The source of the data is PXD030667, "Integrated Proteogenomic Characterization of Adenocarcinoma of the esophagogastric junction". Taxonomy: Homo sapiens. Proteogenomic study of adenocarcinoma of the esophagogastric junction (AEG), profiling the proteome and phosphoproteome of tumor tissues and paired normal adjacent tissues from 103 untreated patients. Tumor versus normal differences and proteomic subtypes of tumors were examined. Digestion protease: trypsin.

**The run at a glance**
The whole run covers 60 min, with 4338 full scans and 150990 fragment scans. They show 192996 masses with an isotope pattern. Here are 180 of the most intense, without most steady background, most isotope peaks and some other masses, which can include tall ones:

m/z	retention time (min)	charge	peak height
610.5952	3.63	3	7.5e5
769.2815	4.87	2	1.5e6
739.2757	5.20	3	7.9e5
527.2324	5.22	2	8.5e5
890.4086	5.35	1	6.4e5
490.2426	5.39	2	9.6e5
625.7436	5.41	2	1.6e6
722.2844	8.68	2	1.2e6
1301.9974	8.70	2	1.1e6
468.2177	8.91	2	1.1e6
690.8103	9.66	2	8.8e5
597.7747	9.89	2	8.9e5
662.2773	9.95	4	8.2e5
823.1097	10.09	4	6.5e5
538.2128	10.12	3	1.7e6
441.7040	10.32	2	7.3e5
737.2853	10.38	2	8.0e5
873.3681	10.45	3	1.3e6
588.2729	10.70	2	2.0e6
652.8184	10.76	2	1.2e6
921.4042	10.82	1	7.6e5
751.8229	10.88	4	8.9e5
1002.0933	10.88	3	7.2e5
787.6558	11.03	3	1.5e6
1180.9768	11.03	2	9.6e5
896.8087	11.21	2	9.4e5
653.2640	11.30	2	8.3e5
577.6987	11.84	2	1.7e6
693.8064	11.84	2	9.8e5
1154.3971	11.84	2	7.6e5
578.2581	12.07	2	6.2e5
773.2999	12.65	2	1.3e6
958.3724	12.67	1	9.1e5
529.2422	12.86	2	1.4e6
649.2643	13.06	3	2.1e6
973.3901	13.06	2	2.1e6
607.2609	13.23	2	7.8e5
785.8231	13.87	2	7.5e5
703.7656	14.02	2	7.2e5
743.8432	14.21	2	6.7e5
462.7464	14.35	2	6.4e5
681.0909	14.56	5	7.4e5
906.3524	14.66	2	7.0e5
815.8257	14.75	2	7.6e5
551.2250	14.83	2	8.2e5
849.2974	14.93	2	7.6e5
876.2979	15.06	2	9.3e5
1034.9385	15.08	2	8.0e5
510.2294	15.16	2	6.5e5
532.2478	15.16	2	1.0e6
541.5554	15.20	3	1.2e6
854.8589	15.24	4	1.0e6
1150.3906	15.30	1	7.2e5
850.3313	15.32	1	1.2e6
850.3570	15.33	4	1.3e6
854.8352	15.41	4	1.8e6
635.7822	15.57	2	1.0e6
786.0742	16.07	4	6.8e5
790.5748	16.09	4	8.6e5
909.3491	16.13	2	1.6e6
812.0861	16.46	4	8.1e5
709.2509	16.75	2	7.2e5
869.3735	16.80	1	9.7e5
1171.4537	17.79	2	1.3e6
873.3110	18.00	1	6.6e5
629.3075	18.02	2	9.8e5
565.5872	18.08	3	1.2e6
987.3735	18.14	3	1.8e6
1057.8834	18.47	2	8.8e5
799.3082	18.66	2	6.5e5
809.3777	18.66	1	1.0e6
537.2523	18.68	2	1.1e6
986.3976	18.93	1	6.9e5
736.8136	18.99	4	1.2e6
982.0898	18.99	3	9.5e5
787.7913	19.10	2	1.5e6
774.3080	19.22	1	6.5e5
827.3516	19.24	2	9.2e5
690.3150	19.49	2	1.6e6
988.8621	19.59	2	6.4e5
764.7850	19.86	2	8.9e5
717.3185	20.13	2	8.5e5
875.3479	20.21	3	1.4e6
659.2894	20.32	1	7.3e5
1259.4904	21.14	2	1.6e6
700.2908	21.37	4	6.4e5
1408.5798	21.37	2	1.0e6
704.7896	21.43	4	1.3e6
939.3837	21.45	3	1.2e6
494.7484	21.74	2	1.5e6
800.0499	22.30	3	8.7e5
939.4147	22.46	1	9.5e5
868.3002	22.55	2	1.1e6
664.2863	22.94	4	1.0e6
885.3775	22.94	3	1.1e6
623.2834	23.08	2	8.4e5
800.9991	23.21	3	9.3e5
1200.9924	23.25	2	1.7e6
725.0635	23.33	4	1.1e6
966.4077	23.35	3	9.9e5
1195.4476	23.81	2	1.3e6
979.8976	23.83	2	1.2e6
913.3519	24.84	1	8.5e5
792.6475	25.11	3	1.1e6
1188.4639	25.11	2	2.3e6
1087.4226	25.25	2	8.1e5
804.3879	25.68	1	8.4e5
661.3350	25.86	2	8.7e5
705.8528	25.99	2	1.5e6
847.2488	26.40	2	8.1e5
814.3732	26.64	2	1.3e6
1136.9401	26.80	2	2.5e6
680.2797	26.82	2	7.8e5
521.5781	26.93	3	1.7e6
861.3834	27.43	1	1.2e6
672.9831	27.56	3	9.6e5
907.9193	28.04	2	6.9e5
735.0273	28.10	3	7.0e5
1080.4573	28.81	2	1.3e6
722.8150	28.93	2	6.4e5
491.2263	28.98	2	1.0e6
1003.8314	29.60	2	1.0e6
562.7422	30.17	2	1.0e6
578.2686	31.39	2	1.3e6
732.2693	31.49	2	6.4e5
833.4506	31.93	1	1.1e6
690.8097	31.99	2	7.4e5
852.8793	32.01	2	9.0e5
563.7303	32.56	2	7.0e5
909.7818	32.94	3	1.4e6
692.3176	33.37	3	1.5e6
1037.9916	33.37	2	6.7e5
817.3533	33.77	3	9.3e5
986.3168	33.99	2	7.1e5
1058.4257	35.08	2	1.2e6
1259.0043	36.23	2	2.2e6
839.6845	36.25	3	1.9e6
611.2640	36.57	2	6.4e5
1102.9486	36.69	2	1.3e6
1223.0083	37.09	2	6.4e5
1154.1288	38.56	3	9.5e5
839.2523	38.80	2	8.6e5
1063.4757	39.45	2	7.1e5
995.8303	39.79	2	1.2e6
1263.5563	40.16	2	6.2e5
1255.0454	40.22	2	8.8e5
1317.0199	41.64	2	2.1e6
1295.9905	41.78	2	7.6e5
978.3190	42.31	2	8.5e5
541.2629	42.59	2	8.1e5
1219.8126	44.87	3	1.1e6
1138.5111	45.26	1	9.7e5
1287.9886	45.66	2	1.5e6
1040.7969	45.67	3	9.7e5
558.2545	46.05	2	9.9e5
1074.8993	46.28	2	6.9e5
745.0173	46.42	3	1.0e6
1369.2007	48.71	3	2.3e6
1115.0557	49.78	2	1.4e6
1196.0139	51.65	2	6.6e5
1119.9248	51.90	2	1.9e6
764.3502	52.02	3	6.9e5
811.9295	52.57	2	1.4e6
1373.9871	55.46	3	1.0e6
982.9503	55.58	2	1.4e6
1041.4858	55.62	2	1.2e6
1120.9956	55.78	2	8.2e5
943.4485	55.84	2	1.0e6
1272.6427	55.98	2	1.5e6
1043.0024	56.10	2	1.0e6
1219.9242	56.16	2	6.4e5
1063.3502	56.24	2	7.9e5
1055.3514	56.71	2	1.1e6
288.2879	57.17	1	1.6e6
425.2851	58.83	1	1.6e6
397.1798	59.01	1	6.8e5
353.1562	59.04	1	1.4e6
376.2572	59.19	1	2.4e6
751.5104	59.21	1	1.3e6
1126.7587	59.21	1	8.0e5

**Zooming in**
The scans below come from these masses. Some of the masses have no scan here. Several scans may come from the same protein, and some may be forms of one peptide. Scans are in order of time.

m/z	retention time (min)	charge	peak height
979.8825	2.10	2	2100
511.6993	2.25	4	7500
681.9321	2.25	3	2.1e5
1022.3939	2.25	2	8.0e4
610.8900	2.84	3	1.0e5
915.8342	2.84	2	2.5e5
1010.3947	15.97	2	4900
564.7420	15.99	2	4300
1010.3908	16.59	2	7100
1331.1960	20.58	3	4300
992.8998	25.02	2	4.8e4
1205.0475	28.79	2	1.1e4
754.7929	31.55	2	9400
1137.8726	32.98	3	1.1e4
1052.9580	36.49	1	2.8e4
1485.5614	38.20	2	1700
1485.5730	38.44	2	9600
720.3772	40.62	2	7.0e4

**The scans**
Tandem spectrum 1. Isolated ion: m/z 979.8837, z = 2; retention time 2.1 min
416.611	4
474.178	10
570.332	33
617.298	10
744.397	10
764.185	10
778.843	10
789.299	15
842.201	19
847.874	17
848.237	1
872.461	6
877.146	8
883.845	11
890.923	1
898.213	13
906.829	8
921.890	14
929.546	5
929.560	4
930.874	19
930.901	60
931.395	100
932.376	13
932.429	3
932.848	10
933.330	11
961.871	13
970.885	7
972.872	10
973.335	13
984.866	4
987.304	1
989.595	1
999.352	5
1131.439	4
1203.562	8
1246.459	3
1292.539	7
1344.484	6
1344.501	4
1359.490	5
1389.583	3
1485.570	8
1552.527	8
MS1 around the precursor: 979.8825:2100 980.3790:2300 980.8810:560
Assignment: KDDDS(ph)DDESQSSHTGKK (likely, 75%); else KDDDSDDES(ph)QSSHTGKK (long shot, 10%)
The doubt is over which residue is modified.
From: E3 UFM1-protein ligase 1 (UFL1, O94874)
Explained peaks (top candidate):
* 474.18 = b4
* 570.33 = y5
* 744.40 = y7
* 872.46 = y8
* 906.83 = b16²⁺
* 930.90 = prec-H3PO4²⁺
* 931.40 = prec-H3PO4²⁺+i
* 970.89 = prec-H2O²⁺
* 1203.56 = y11
* 1485.57 = y13

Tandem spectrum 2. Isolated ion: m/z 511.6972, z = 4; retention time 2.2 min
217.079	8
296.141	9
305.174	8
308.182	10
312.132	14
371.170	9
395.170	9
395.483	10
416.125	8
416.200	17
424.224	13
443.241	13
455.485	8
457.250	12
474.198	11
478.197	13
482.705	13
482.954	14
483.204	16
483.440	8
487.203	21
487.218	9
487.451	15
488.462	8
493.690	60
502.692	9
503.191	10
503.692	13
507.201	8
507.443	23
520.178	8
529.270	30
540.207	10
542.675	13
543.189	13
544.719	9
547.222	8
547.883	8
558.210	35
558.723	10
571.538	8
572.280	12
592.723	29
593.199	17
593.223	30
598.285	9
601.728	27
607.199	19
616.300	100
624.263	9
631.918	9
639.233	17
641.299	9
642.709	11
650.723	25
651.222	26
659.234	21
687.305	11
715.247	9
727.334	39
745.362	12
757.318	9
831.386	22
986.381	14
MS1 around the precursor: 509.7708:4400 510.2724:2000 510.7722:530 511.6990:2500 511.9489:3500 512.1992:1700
Assignment: GRKDDDS(ph)DDESQSSHTGK (very likely, 90%)
From: E3 UFM1-protein ligase 1 (UFL1, O94874)
Explained peaks:
* 217.08 = internal ES
* 416.20 = y8²⁺
* 424.22 = y4-H2O
* 457.25 = b4
* 487.20 = prec-H3PO4⁴⁺
* 487.45 = prec-H3PO4⁴⁺+i
* 493.69 = b9-H3PO4²⁺
* 507.20 = prec-H2O⁴⁺
* 507.44 = prec-NH3⁴⁺
* 529.27 = y5
* 542.68 = b9²⁺
* 558.21 = b10-H3PO4²⁺
* 572.28 = b5
* 598.29 = y6-H2O
* 601.73 = b11-H3PO4²⁺
* 607.20 = b10²⁺
* 616.30 = y6
* 650.72 = b11²⁺
* 651.22 = b11²⁺+i
* 687.31 = b6
* 727.33 = y7-NH3
* 831.39 = y8
* 986.38 = b9-H3PO4

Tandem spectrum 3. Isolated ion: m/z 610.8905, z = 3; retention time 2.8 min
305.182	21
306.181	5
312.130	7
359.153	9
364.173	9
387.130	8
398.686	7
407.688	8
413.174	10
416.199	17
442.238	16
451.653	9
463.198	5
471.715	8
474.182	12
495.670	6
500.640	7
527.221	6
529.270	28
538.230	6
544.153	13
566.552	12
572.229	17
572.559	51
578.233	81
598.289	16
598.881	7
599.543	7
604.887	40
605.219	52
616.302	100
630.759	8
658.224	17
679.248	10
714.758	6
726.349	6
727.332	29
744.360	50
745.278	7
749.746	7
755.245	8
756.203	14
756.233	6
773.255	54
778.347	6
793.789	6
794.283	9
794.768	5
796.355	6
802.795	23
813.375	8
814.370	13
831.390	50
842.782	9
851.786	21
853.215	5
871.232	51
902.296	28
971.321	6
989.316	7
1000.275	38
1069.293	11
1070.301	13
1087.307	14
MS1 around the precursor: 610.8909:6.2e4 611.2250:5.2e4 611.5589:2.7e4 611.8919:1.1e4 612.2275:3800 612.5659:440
Relative to scan 2, the neutral mass is about 213.11 Da lighter. Shared peaks include scan 2's y5, y6, y8 and y8²⁺. Moved by the same mass, divided by the ion's charge: that scan's b10²⁺ to 500.64 (b8²⁺ here).
Assignment: KDDDS(ph)DDESQSSHTGK (near certain, 99%)
From: E3 UFM1-protein ligase 1 (UFL1, O94874)
Explained peaks:
* 305.18 = y3
* 312.13 = internal SSH
* 359.15 = b3
* 364.17 = y7-NH3²⁺
* 387.13 = b7-H3PO4²⁺
* 407.69 = y8-NH3²⁺
* 413.17 = internal SSHT
* 416.20 = y8²⁺
* 442.24 = y4
* 451.65 = b8-H3PO4²⁺
* 471.72 = y9-H2O²⁺
* 474.18 = b4
* 500.64 = b8²⁺
* 529.27 = y5
* 538.23 = y10²⁺
* 544.15 = b9²⁺
* 578.23 = prec-H3PO4³⁺
* 598.29 = y6-H2O
* 604.89 = prec-H2O³⁺
* 605.22 = prec-NH3³⁺
* 616.30 = y6
* 658.22 = b6-H3PO4
* 679.25 = y12²⁺
* 714.76 = b13-H3PO4²⁺
* 726.35 = y7-H2O
* 727.33 = y7-NH3
* 744.36 = y7
* 745.28 = y14-H3PO4²⁺
* 756.20 = b6
* 773.26 = b7-H3PO4
* 793.79 = b15-H3PO4²⁺
* 794.28 = y14²⁺
* 802.80 = y15-H3PO4²⁺
* 813.38 = y8-H2O
* 814.37 = y8-NH3
* 831.39 = y8
* 842.78 = b15²⁺
* 851.79 = y15²⁺
* 853.22 = b7-H2O
* 871.23 = b7
* 902.30 = b8-H3PO4
* 989.32 = b9-H3PO4
* 1000.28 = b8
* 1069.29 = b9-H2O
* 1070.30 = b9-H2O+i
* 1087.31 = b9

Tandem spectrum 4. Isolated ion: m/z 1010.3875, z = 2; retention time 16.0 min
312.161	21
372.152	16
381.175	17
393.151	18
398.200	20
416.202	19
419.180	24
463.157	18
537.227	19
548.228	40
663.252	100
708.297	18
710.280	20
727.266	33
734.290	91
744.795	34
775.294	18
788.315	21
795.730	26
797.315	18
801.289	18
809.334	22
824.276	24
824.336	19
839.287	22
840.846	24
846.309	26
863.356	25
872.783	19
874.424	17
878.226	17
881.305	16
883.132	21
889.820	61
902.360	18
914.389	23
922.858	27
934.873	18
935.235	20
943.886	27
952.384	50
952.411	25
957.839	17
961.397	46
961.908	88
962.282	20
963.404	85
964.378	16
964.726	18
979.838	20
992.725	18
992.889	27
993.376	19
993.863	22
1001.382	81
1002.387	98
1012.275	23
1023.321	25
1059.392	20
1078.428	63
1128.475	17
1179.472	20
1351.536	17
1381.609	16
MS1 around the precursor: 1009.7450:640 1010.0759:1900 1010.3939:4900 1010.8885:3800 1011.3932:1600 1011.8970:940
Assignment: QLSSSS(ph)GNTDTQADEDER (likely, 65%); else QLSSS(ph)SGNTDTQADEDER (long shot, 25%); else QLSS(ph)SSGNTDTQADEDER (long shot, 10%)
The doubt is over which residue is modified.
From: CAP-Gly domain-containing linker protein 1 (CLIP1, P30622)
Explained peaks (top candidate):
* 312.16 = b3-NH3
* 398.20 = b4-H2O
* 548.23 = y4
* 663.25 = y5
* 710.28 = y13-H3PO4²⁺
* 727.27 = b7
* 734.29 = y6
* 797.32 = y15-H3PO4²⁺
* 824.28 = b8-NH3
* 840.85 = y16-H3PO4²⁺
* 846.31 = y15²⁺
* 881.31 = y16-NH3²⁺
* 889.82 = y16²⁺
* 961.40 = prec-H3PO4²⁺
* 963.40 = y8
* 1001.38 = prec-H2O²⁺
* 1078.43 = y9
* 1179.47 = y10

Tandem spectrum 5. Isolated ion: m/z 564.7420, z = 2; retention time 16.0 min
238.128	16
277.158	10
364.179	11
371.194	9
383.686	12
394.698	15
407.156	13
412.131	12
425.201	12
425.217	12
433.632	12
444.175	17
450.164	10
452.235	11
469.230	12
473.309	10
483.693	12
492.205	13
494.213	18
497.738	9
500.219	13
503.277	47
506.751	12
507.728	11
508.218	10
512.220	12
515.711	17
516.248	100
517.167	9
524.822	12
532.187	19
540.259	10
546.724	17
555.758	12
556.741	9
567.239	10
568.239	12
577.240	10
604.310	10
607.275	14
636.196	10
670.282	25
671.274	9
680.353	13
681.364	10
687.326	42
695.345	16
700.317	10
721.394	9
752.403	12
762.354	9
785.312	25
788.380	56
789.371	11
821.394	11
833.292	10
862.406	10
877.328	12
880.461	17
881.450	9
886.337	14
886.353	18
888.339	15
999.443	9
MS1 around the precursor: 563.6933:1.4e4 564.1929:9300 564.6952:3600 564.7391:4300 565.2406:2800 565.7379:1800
Assignment: ELTDS(ph)PATSK (near certain, 98%)
From: Zinc finger homeobox protein 3 (ZFHX3, Q15911)
Explained peaks:
* 394.70 = y8-H3PO4²⁺
* 500.22 = y9²⁺
* 503.28 = y5
* 670.28 = y6
* 687.33 = y7-H3PO4
* 785.31 = y7
* 788.38 = y8-H3PO4
* 877.33 = b8-H2O
* 886.35 = y8
* 999.44 = y9

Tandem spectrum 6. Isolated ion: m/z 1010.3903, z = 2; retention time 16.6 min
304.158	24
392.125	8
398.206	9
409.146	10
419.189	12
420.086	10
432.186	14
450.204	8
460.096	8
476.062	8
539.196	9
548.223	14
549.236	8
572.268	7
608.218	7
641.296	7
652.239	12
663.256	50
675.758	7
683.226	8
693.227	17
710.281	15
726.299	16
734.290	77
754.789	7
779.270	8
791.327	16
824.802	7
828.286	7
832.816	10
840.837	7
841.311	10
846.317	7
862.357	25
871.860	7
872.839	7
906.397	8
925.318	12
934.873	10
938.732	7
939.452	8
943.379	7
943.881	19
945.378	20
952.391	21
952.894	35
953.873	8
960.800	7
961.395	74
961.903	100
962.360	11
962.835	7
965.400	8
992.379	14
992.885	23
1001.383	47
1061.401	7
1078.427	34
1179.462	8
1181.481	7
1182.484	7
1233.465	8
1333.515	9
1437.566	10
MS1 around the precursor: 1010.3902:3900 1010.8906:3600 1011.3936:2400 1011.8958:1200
Assignment: QLS(ph)SSSGNTDTQADEDER (long shot, 35%); else QLSS(ph)SSGNTDTQADEDER (long shot, 30%); else QLSSS(ph)SGNTDTQADEDER (long shot, 20%); else QLSSSS(ph)GNTDTQADEDER (long shot, 15%)
The doubt is over which residue is modified.
From: CAP-Gly domain-containing linker protein 1 (CLIP1, P30622)
Explained peaks (top candidate):
* 304.16 = y2
* 392.13 = b3-NH3
* 398.21 = b4-H3PO4
* 409.15 = b3
* 419.19 = y3
* 548.22 = y4
* 572.27 = b6-H3PO4
* 652.24 = b6-H2O
* 663.26 = y5
* 710.28 = y13-H2O²⁺
* 734.29 = y6
* 840.84 = y16-H3PO4²⁺
* 841.31 = b8
* 862.36 = y7
* 925.32 = b9-NH3
* 945.38 = y8-H2O
* 961.40 = prec-H3PO4²⁺
* 961.90 = prec-H3PO4²⁺+i
* 1001.38 = prec-H2O²⁺
* 1061.40 = y9-NH3
* 1078.43 = y9
* 1179.46 = y10
* 1333.52 = y12-NH3
* 1437.57 = y13

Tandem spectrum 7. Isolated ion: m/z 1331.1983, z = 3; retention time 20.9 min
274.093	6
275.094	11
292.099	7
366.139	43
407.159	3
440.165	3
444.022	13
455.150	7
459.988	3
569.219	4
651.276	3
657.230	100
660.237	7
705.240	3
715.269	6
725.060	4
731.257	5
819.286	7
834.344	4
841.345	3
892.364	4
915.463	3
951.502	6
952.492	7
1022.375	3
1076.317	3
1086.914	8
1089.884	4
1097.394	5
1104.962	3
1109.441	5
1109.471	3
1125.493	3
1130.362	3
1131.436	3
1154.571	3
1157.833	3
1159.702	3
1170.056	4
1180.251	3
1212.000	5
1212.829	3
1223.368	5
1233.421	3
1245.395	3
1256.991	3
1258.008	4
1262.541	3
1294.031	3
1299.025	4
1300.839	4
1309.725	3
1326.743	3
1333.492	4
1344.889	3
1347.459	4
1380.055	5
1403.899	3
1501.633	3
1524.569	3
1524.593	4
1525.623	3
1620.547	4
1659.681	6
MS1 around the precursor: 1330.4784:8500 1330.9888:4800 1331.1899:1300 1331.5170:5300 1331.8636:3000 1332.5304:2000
Assignment: not identified

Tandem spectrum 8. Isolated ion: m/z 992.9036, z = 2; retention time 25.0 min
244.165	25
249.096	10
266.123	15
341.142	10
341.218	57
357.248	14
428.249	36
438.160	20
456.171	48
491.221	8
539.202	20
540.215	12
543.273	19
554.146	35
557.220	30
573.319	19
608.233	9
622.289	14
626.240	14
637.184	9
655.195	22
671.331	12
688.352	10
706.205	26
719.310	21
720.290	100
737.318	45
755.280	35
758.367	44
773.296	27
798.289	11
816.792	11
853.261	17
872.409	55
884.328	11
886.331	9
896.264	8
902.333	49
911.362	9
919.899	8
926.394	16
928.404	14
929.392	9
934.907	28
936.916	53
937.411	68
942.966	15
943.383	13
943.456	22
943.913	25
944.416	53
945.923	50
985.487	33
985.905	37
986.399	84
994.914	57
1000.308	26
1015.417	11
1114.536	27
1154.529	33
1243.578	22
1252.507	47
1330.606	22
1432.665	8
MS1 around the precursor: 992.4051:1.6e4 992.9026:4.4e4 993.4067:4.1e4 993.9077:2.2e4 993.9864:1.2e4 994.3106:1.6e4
Assignment: not identified

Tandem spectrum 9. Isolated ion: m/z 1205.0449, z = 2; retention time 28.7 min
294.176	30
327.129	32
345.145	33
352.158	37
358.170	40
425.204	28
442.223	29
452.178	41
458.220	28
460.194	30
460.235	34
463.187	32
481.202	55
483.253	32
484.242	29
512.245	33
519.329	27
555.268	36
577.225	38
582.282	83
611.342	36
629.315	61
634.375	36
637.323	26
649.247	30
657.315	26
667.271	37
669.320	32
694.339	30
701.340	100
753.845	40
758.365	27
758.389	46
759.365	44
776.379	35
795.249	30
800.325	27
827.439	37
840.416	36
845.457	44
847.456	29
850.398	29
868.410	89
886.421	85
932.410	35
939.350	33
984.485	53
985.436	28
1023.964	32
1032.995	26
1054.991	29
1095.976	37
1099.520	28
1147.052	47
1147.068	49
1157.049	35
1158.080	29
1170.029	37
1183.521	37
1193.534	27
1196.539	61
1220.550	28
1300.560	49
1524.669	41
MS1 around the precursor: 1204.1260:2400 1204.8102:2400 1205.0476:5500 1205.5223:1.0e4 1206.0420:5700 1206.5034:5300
Assignment: ALQESATGQPEPTSS(ph)PDNKPFK (likely, 80%); else ALQESATGQPEPTS(ph)SPDNKPFK (long shot, 5%); else something else (long shot, 15%)
The doubt is over which residue is modified.
From: Zinc finger homeobox protein 3 (ZFHX3, Q15911)
Explained peaks (top candidate):
* 294.18 = y2
* 327.13 = internal PDN
* 358.17 = internal DNK
* 425.20 = b4-NH3
* 442.22 = b4
* 458.22 = internal LQES
* 512.25 = b5-NH3
* 519.33 = y4
* 582.28 = b6-H2O
* 701.34 = b7
* 758.37 = b8
* 827.44 = y7-H2O
* 845.46 = y7
* 868.41 = b9-H2O
* 886.42 = b9
* 932.41 = y17-NH3²⁺
* 1183.52 = y10-NH3
* 1196.54 = prec-NH3²⁺

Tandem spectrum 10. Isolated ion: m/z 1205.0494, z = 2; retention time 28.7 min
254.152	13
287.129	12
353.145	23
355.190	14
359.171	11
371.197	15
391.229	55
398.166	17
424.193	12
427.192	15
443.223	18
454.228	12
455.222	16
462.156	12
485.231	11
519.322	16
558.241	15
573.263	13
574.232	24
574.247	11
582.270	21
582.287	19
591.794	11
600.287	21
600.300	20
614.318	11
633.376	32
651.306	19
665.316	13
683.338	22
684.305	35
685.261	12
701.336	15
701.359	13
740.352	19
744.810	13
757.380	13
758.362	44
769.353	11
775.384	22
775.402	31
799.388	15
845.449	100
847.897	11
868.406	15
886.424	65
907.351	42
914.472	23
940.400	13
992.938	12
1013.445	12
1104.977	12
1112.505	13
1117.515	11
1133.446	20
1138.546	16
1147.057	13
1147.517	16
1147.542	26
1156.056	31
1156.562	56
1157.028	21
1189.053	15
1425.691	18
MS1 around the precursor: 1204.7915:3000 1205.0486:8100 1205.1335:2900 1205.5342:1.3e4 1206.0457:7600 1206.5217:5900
Assignment: ALQESATGQPEPTSS(ph)PDNKPFK (very likely, 85%); else something else (long shot, 15%)
From: Zinc finger homeobox protein 3 (ZFHX3, Q15911)
Explained peaks:
* 391.23 = y3
* 455.22 = internal PDNK
* 519.32 = y4
* 582.29 = b6-H2O
* 600.30 = b6
* 633.38 = y5
* 683.34 = b7-H2O
* 684.31 = b7-NH3
* 701.34 = b7
* 740.35 = b8-H2O
* 758.36 = b8
* 845.45 = y7
* 868.41 = b9-H2O
* 886.42 = b9
* 914.47 = y8-H3PO4
* 1112.51 = b11
* 1156.06 = prec-H3PO4²⁺
* 1156.56 = prec-H3PO4²⁺+i
* 1425.69 = y13-H3PO4

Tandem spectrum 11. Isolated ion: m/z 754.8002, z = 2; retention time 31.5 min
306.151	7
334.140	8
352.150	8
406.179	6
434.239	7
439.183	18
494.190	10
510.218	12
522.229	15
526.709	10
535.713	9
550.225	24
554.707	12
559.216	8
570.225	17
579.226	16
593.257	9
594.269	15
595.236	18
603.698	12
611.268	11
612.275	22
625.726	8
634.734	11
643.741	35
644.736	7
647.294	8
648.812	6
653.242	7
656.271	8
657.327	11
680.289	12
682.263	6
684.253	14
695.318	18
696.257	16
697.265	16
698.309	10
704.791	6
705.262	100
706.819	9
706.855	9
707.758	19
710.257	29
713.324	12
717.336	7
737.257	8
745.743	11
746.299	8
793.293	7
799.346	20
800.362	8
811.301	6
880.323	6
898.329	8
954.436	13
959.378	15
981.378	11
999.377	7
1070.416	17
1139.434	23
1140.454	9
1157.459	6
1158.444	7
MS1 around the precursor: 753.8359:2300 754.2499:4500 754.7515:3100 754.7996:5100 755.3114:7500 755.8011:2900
Assignment: ATS(ph)PLC(cam)TSTASM(ox)VS (very likely, 90%); else AT(ph)SPLC(cam)TSTASM(ox)VS (long shot, 10%)
The doubt is over which residue is modified.
From: CAP-Gly domain-containing linker protein 1 (CLIP1, P30622)
Explained peaks (top candidate):
* 334.14 = y3-H2O
* 352.15 = y3
* 439.18 = y4
* 510.22 = y5
* 522.23 = a5
* 550.23 = b5
* 593.26 = y6-H2O
* 611.27 = y6
* 612.28 = b6-H3PO4
* 680.29 = y7-H2O
* 682.26 = a6
* 698.31 = y7
* 710.26 = b6
* 713.32 = b7-H3PO4
* 793.29 = b7-H2O
* 799.35 = y8
* 800.36 = b8-H3PO4
* 811.30 = b7
* 880.32 = b8-H2O
* 898.33 = b8
* 959.38 = y9
* 981.38 = b9-H2O
* 999.38 = b9
* 1070.42 = b10
* 1139.43 = b11-H2O
* 1157.46 = b11

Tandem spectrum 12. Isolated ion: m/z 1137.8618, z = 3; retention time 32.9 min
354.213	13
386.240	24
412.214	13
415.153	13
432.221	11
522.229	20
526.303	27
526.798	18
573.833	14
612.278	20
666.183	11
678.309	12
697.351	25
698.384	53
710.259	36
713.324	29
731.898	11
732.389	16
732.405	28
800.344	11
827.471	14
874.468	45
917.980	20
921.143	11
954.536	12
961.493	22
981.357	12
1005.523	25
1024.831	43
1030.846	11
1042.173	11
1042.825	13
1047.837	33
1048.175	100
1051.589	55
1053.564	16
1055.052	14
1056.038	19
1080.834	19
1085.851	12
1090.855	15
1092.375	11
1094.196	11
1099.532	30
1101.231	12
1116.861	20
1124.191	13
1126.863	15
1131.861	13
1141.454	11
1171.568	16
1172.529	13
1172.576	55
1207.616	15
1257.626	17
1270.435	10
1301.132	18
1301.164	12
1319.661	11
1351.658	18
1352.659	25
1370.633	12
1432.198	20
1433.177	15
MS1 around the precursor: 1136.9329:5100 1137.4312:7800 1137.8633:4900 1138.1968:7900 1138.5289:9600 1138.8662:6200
Assignment: ATS(ph)PLC(cam)TSTASM(ox)VSSSPSTPSNIPQKPSQPAAK (likely, 80%); else AT(ph)SPLC(cam)TSTASM(ox)VSSSPSTPSNIPQKPSQPAAK (long shot, 10%)
The doubt is over which residue is modified.
From: CAP-Gly domain-containing linker protein 1 (CLIP1, P30622)
Explained peaks (top candidate):
* 354.21 = internal PQK
* 386.24 = y4
* 526.30 = y10²⁺
* 573.83 = y11-H2O²⁺
* 612.28 = b6-H3PO4
* 698.38 = y7
* 710.26 = b6
* 713.32 = b7-H3PO4
* 731.90 = y14²⁺
* 874.47 = y17²⁺
* 917.98 = y18²⁺
* 954.54 = y9
* 961.49 = y19²⁺
* 981.36 = b9-H2O
* 1024.83 = y30³⁺
* 1051.59 = y10
* 1131.86 = prec-H2O³⁺
* 1171.57 = y23²⁺
* 1257.63 = y25²⁺
* 1301.13 = y26²⁺
* 1319.66 = y27-CH4SO²⁺
* 1351.66 = y27²⁺

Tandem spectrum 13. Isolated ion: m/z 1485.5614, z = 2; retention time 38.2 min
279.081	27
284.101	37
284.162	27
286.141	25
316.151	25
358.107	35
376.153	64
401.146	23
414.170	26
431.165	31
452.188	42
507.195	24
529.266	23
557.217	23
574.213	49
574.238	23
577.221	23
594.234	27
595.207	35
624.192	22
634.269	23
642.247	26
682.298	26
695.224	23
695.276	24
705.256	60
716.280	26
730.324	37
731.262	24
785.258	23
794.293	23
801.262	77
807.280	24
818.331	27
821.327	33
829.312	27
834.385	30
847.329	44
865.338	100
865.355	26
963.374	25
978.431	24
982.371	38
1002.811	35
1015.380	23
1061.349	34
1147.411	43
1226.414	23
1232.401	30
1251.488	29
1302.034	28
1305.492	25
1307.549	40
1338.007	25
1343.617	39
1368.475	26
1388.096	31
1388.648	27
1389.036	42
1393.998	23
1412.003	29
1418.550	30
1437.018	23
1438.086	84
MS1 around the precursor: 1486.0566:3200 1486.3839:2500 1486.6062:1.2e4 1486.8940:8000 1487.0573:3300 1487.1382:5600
Assignment: VEM(ox)MSEAALNGNGDDLNNYDS(ph)DDQEK (very likely, 85%); else something else (long shot, 15%)
From: CAP-Gly domain-containing linker protein 1 (CLIP1, P30622)
Explained peaks:
* 376.15 = b3
* 507.20 = b4
* 594.23 = b5
* 634.27 = y5
* 705.26 = b6-H2O
* 794.29 = b7
* 801.26 = y6
* 818.33 = y7-H3PO4
* 847.33 = b8-H2O
* 865.34 = b8
* 978.43 = b9
* 1061.35 = y8-H2O
* 1418.55 = b14-NH3

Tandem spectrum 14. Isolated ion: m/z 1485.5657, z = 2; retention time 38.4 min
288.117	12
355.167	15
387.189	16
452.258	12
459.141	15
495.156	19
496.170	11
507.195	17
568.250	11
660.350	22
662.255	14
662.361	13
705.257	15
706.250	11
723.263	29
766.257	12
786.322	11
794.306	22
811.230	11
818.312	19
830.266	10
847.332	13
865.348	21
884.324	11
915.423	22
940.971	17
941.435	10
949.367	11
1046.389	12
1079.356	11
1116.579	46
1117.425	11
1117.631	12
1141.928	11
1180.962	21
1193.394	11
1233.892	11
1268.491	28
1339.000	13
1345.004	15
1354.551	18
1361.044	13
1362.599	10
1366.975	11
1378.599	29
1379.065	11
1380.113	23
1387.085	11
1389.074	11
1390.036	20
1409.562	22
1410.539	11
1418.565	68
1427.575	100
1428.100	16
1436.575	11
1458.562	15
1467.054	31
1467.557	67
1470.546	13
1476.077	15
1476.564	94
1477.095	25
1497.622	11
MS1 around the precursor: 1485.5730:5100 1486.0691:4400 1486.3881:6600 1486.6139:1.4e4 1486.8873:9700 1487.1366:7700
The same precursor as scan 13 and at about the same time. Shared peaks include that scan's b4, b7 and b8.
Assignment: VEM(ox)MSEAALNGNGDDLNNYDS(ph)DDQEK (very likely, 85%); else something else (long shot, 15%)
From: CAP-Gly domain-containing linker protein 1 (CLIP1, P30622)
Explained peaks:
* 288.12 = internal SEA
* 387.19 = y3-NH3
* 495.16 = internal EM(ox)MS
* 507.20 = b4
* 705.26 = b6-H2O
* 723.26 = b6
* 794.31 = b7
* 818.31 = y7-H3PO4
* 847.33 = b8-H2O
* 865.35 = b8
* 1079.36 = y8
* 1193.39 = y9
* 1418.57 = b14-NH3
* 1436.58 = prec-H3PO4²⁺
* 1476.56 = prec-H2O²⁺

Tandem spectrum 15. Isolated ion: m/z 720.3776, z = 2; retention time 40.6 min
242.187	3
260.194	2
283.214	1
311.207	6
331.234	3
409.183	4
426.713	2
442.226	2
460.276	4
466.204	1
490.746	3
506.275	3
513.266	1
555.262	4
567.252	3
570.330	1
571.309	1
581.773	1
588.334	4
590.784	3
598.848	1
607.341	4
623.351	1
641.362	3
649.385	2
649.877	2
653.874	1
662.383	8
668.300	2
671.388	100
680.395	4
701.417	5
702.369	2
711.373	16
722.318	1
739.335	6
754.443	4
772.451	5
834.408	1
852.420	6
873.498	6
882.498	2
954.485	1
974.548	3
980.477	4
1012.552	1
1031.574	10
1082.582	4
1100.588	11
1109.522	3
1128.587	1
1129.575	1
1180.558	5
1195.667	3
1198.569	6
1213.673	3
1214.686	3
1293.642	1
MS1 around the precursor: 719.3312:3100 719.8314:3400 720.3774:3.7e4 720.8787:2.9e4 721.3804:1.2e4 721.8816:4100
Assignment: KIS(ph)GTTALQEALK (near certain, 99%)
From: CAP-Gly domain-containing linker protein 1 (CLIP1, P30622) (or a close relative)
Explained peaks:
* 242.19 = b2
* 260.19 = y2
* 311.21 = b3-H3PO4
* 331.23 = y3
* 409.18 = b3
* 426.71 = b8²⁺
* 442.23 = internal ALQE
* 460.28 = y4
* 466.20 = b4
* 490.75 = b9²⁺
* 506.28 = b10-H3PO4²⁺
* 555.26 = b10²⁺
* 567.25 = b5
* 571.31 = y5-NH3
* 581.77 = b11-H2O²⁺
* 588.33 = y5
* 590.78 = b11²⁺
* 607.34 = y12-H3PO4²⁺
* 641.36 = b7-H3PO4
* 668.30 = b6
* 671.39 = prec-H3PO4²⁺
* 701.42 = y6
* 711.37 = prec-H2O²⁺
* 722.32 = b7-NH3
* 739.34 = b7
* 754.44 = b8-H3PO4
* 772.45 = y7
* 834.41 = b8-H2O
* 852.42 = b8
* 873.50 = y8
* 882.50 = b9-H3PO4
* 974.55 = y9
* 980.48 = b9
* 1031.57 = y10
* 1082.58 = b11-H3PO4
* 1100.59 = y11-H3PO4
* 1109.52 = b10
* 1180.56 = b11
* 1195.67 = b12-H3PO4
* 1198.57 = y11
* 1213.67 = y12-H3PO4
* 1214.69 = y12-H3PO4+i
* 1293.64 = b12

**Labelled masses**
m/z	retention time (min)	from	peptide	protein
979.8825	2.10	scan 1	KDDDS(ph)DDESQSSHTGKK (site uncertain)	UFL1
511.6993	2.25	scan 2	GRKDDDS(ph)DDESQSSHTGK	UFL1
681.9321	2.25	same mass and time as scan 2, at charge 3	GRKDDDS(ph)DDESQSSHTGK	UFL1
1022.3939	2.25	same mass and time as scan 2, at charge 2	GRKDDDS(ph)DDESQSSHTGK	UFL1
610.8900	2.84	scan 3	KDDDS(ph)DDESQSSHTGK	UFL1
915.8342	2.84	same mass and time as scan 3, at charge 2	KDDDS(ph)DDESQSSHTGK	UFL1
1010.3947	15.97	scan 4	QLSSSS(ph)GNTDTQADEDER (site uncertain)	CLIP1
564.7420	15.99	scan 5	ELTDS(ph)PATSK	ZFHX3
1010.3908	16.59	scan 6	QLS(ph)SSSGNTDTQADEDER (site uncertain)	CLIP1
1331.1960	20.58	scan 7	unassigned	-
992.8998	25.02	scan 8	unassigned	-
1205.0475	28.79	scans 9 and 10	ALQESATGQPEPTSS(ph)PDNKPFK	ZFHX3
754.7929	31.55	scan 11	ATS(ph)PLC(cam)TSTASM(ox)VS (site uncertain)	CLIP1
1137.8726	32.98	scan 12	ATS(ph)PLC(cam)TSTASM(ox)VSSSPSTPSNIPQKPSQPAAK (site uncertain)	CLIP1
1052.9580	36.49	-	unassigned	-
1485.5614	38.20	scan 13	VEM(ox)MSEAALNGNGDDLNNYDS(ph)DDQEK	CLIP1
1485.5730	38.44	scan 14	VEM(ox)MSEAALNGNGDDLNNYDS(ph)DDQEK	CLIP1
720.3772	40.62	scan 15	KIS(ph)GTTALQEALK	CLIP1 (or a close relative)

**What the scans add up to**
- Scans 1, 2 and 3: 3 peptides of E3 UFM1-protein ligase 1 (UFL1, O94874). These scans cover residues 452-470 of its 794 residues.
- Scans 4, 6, 11, 12, 13, 14 and 15: 5 peptides of CAP-Gly domain-containing linker protein 1 (CLIP1, P30622). These scans cover residues 145-177, 346-358, 1300-1317 and 1344-1369 of its 1438 residues. 1 of the peptides could also come from a close relative.
- Scans 5, 9 and 10: 2 peptides of Zinc finger homeobox protein 3 (ZFHX3, Q15911). These scans cover residues 1185-1194 and 1576-1597 of its 3703 residues.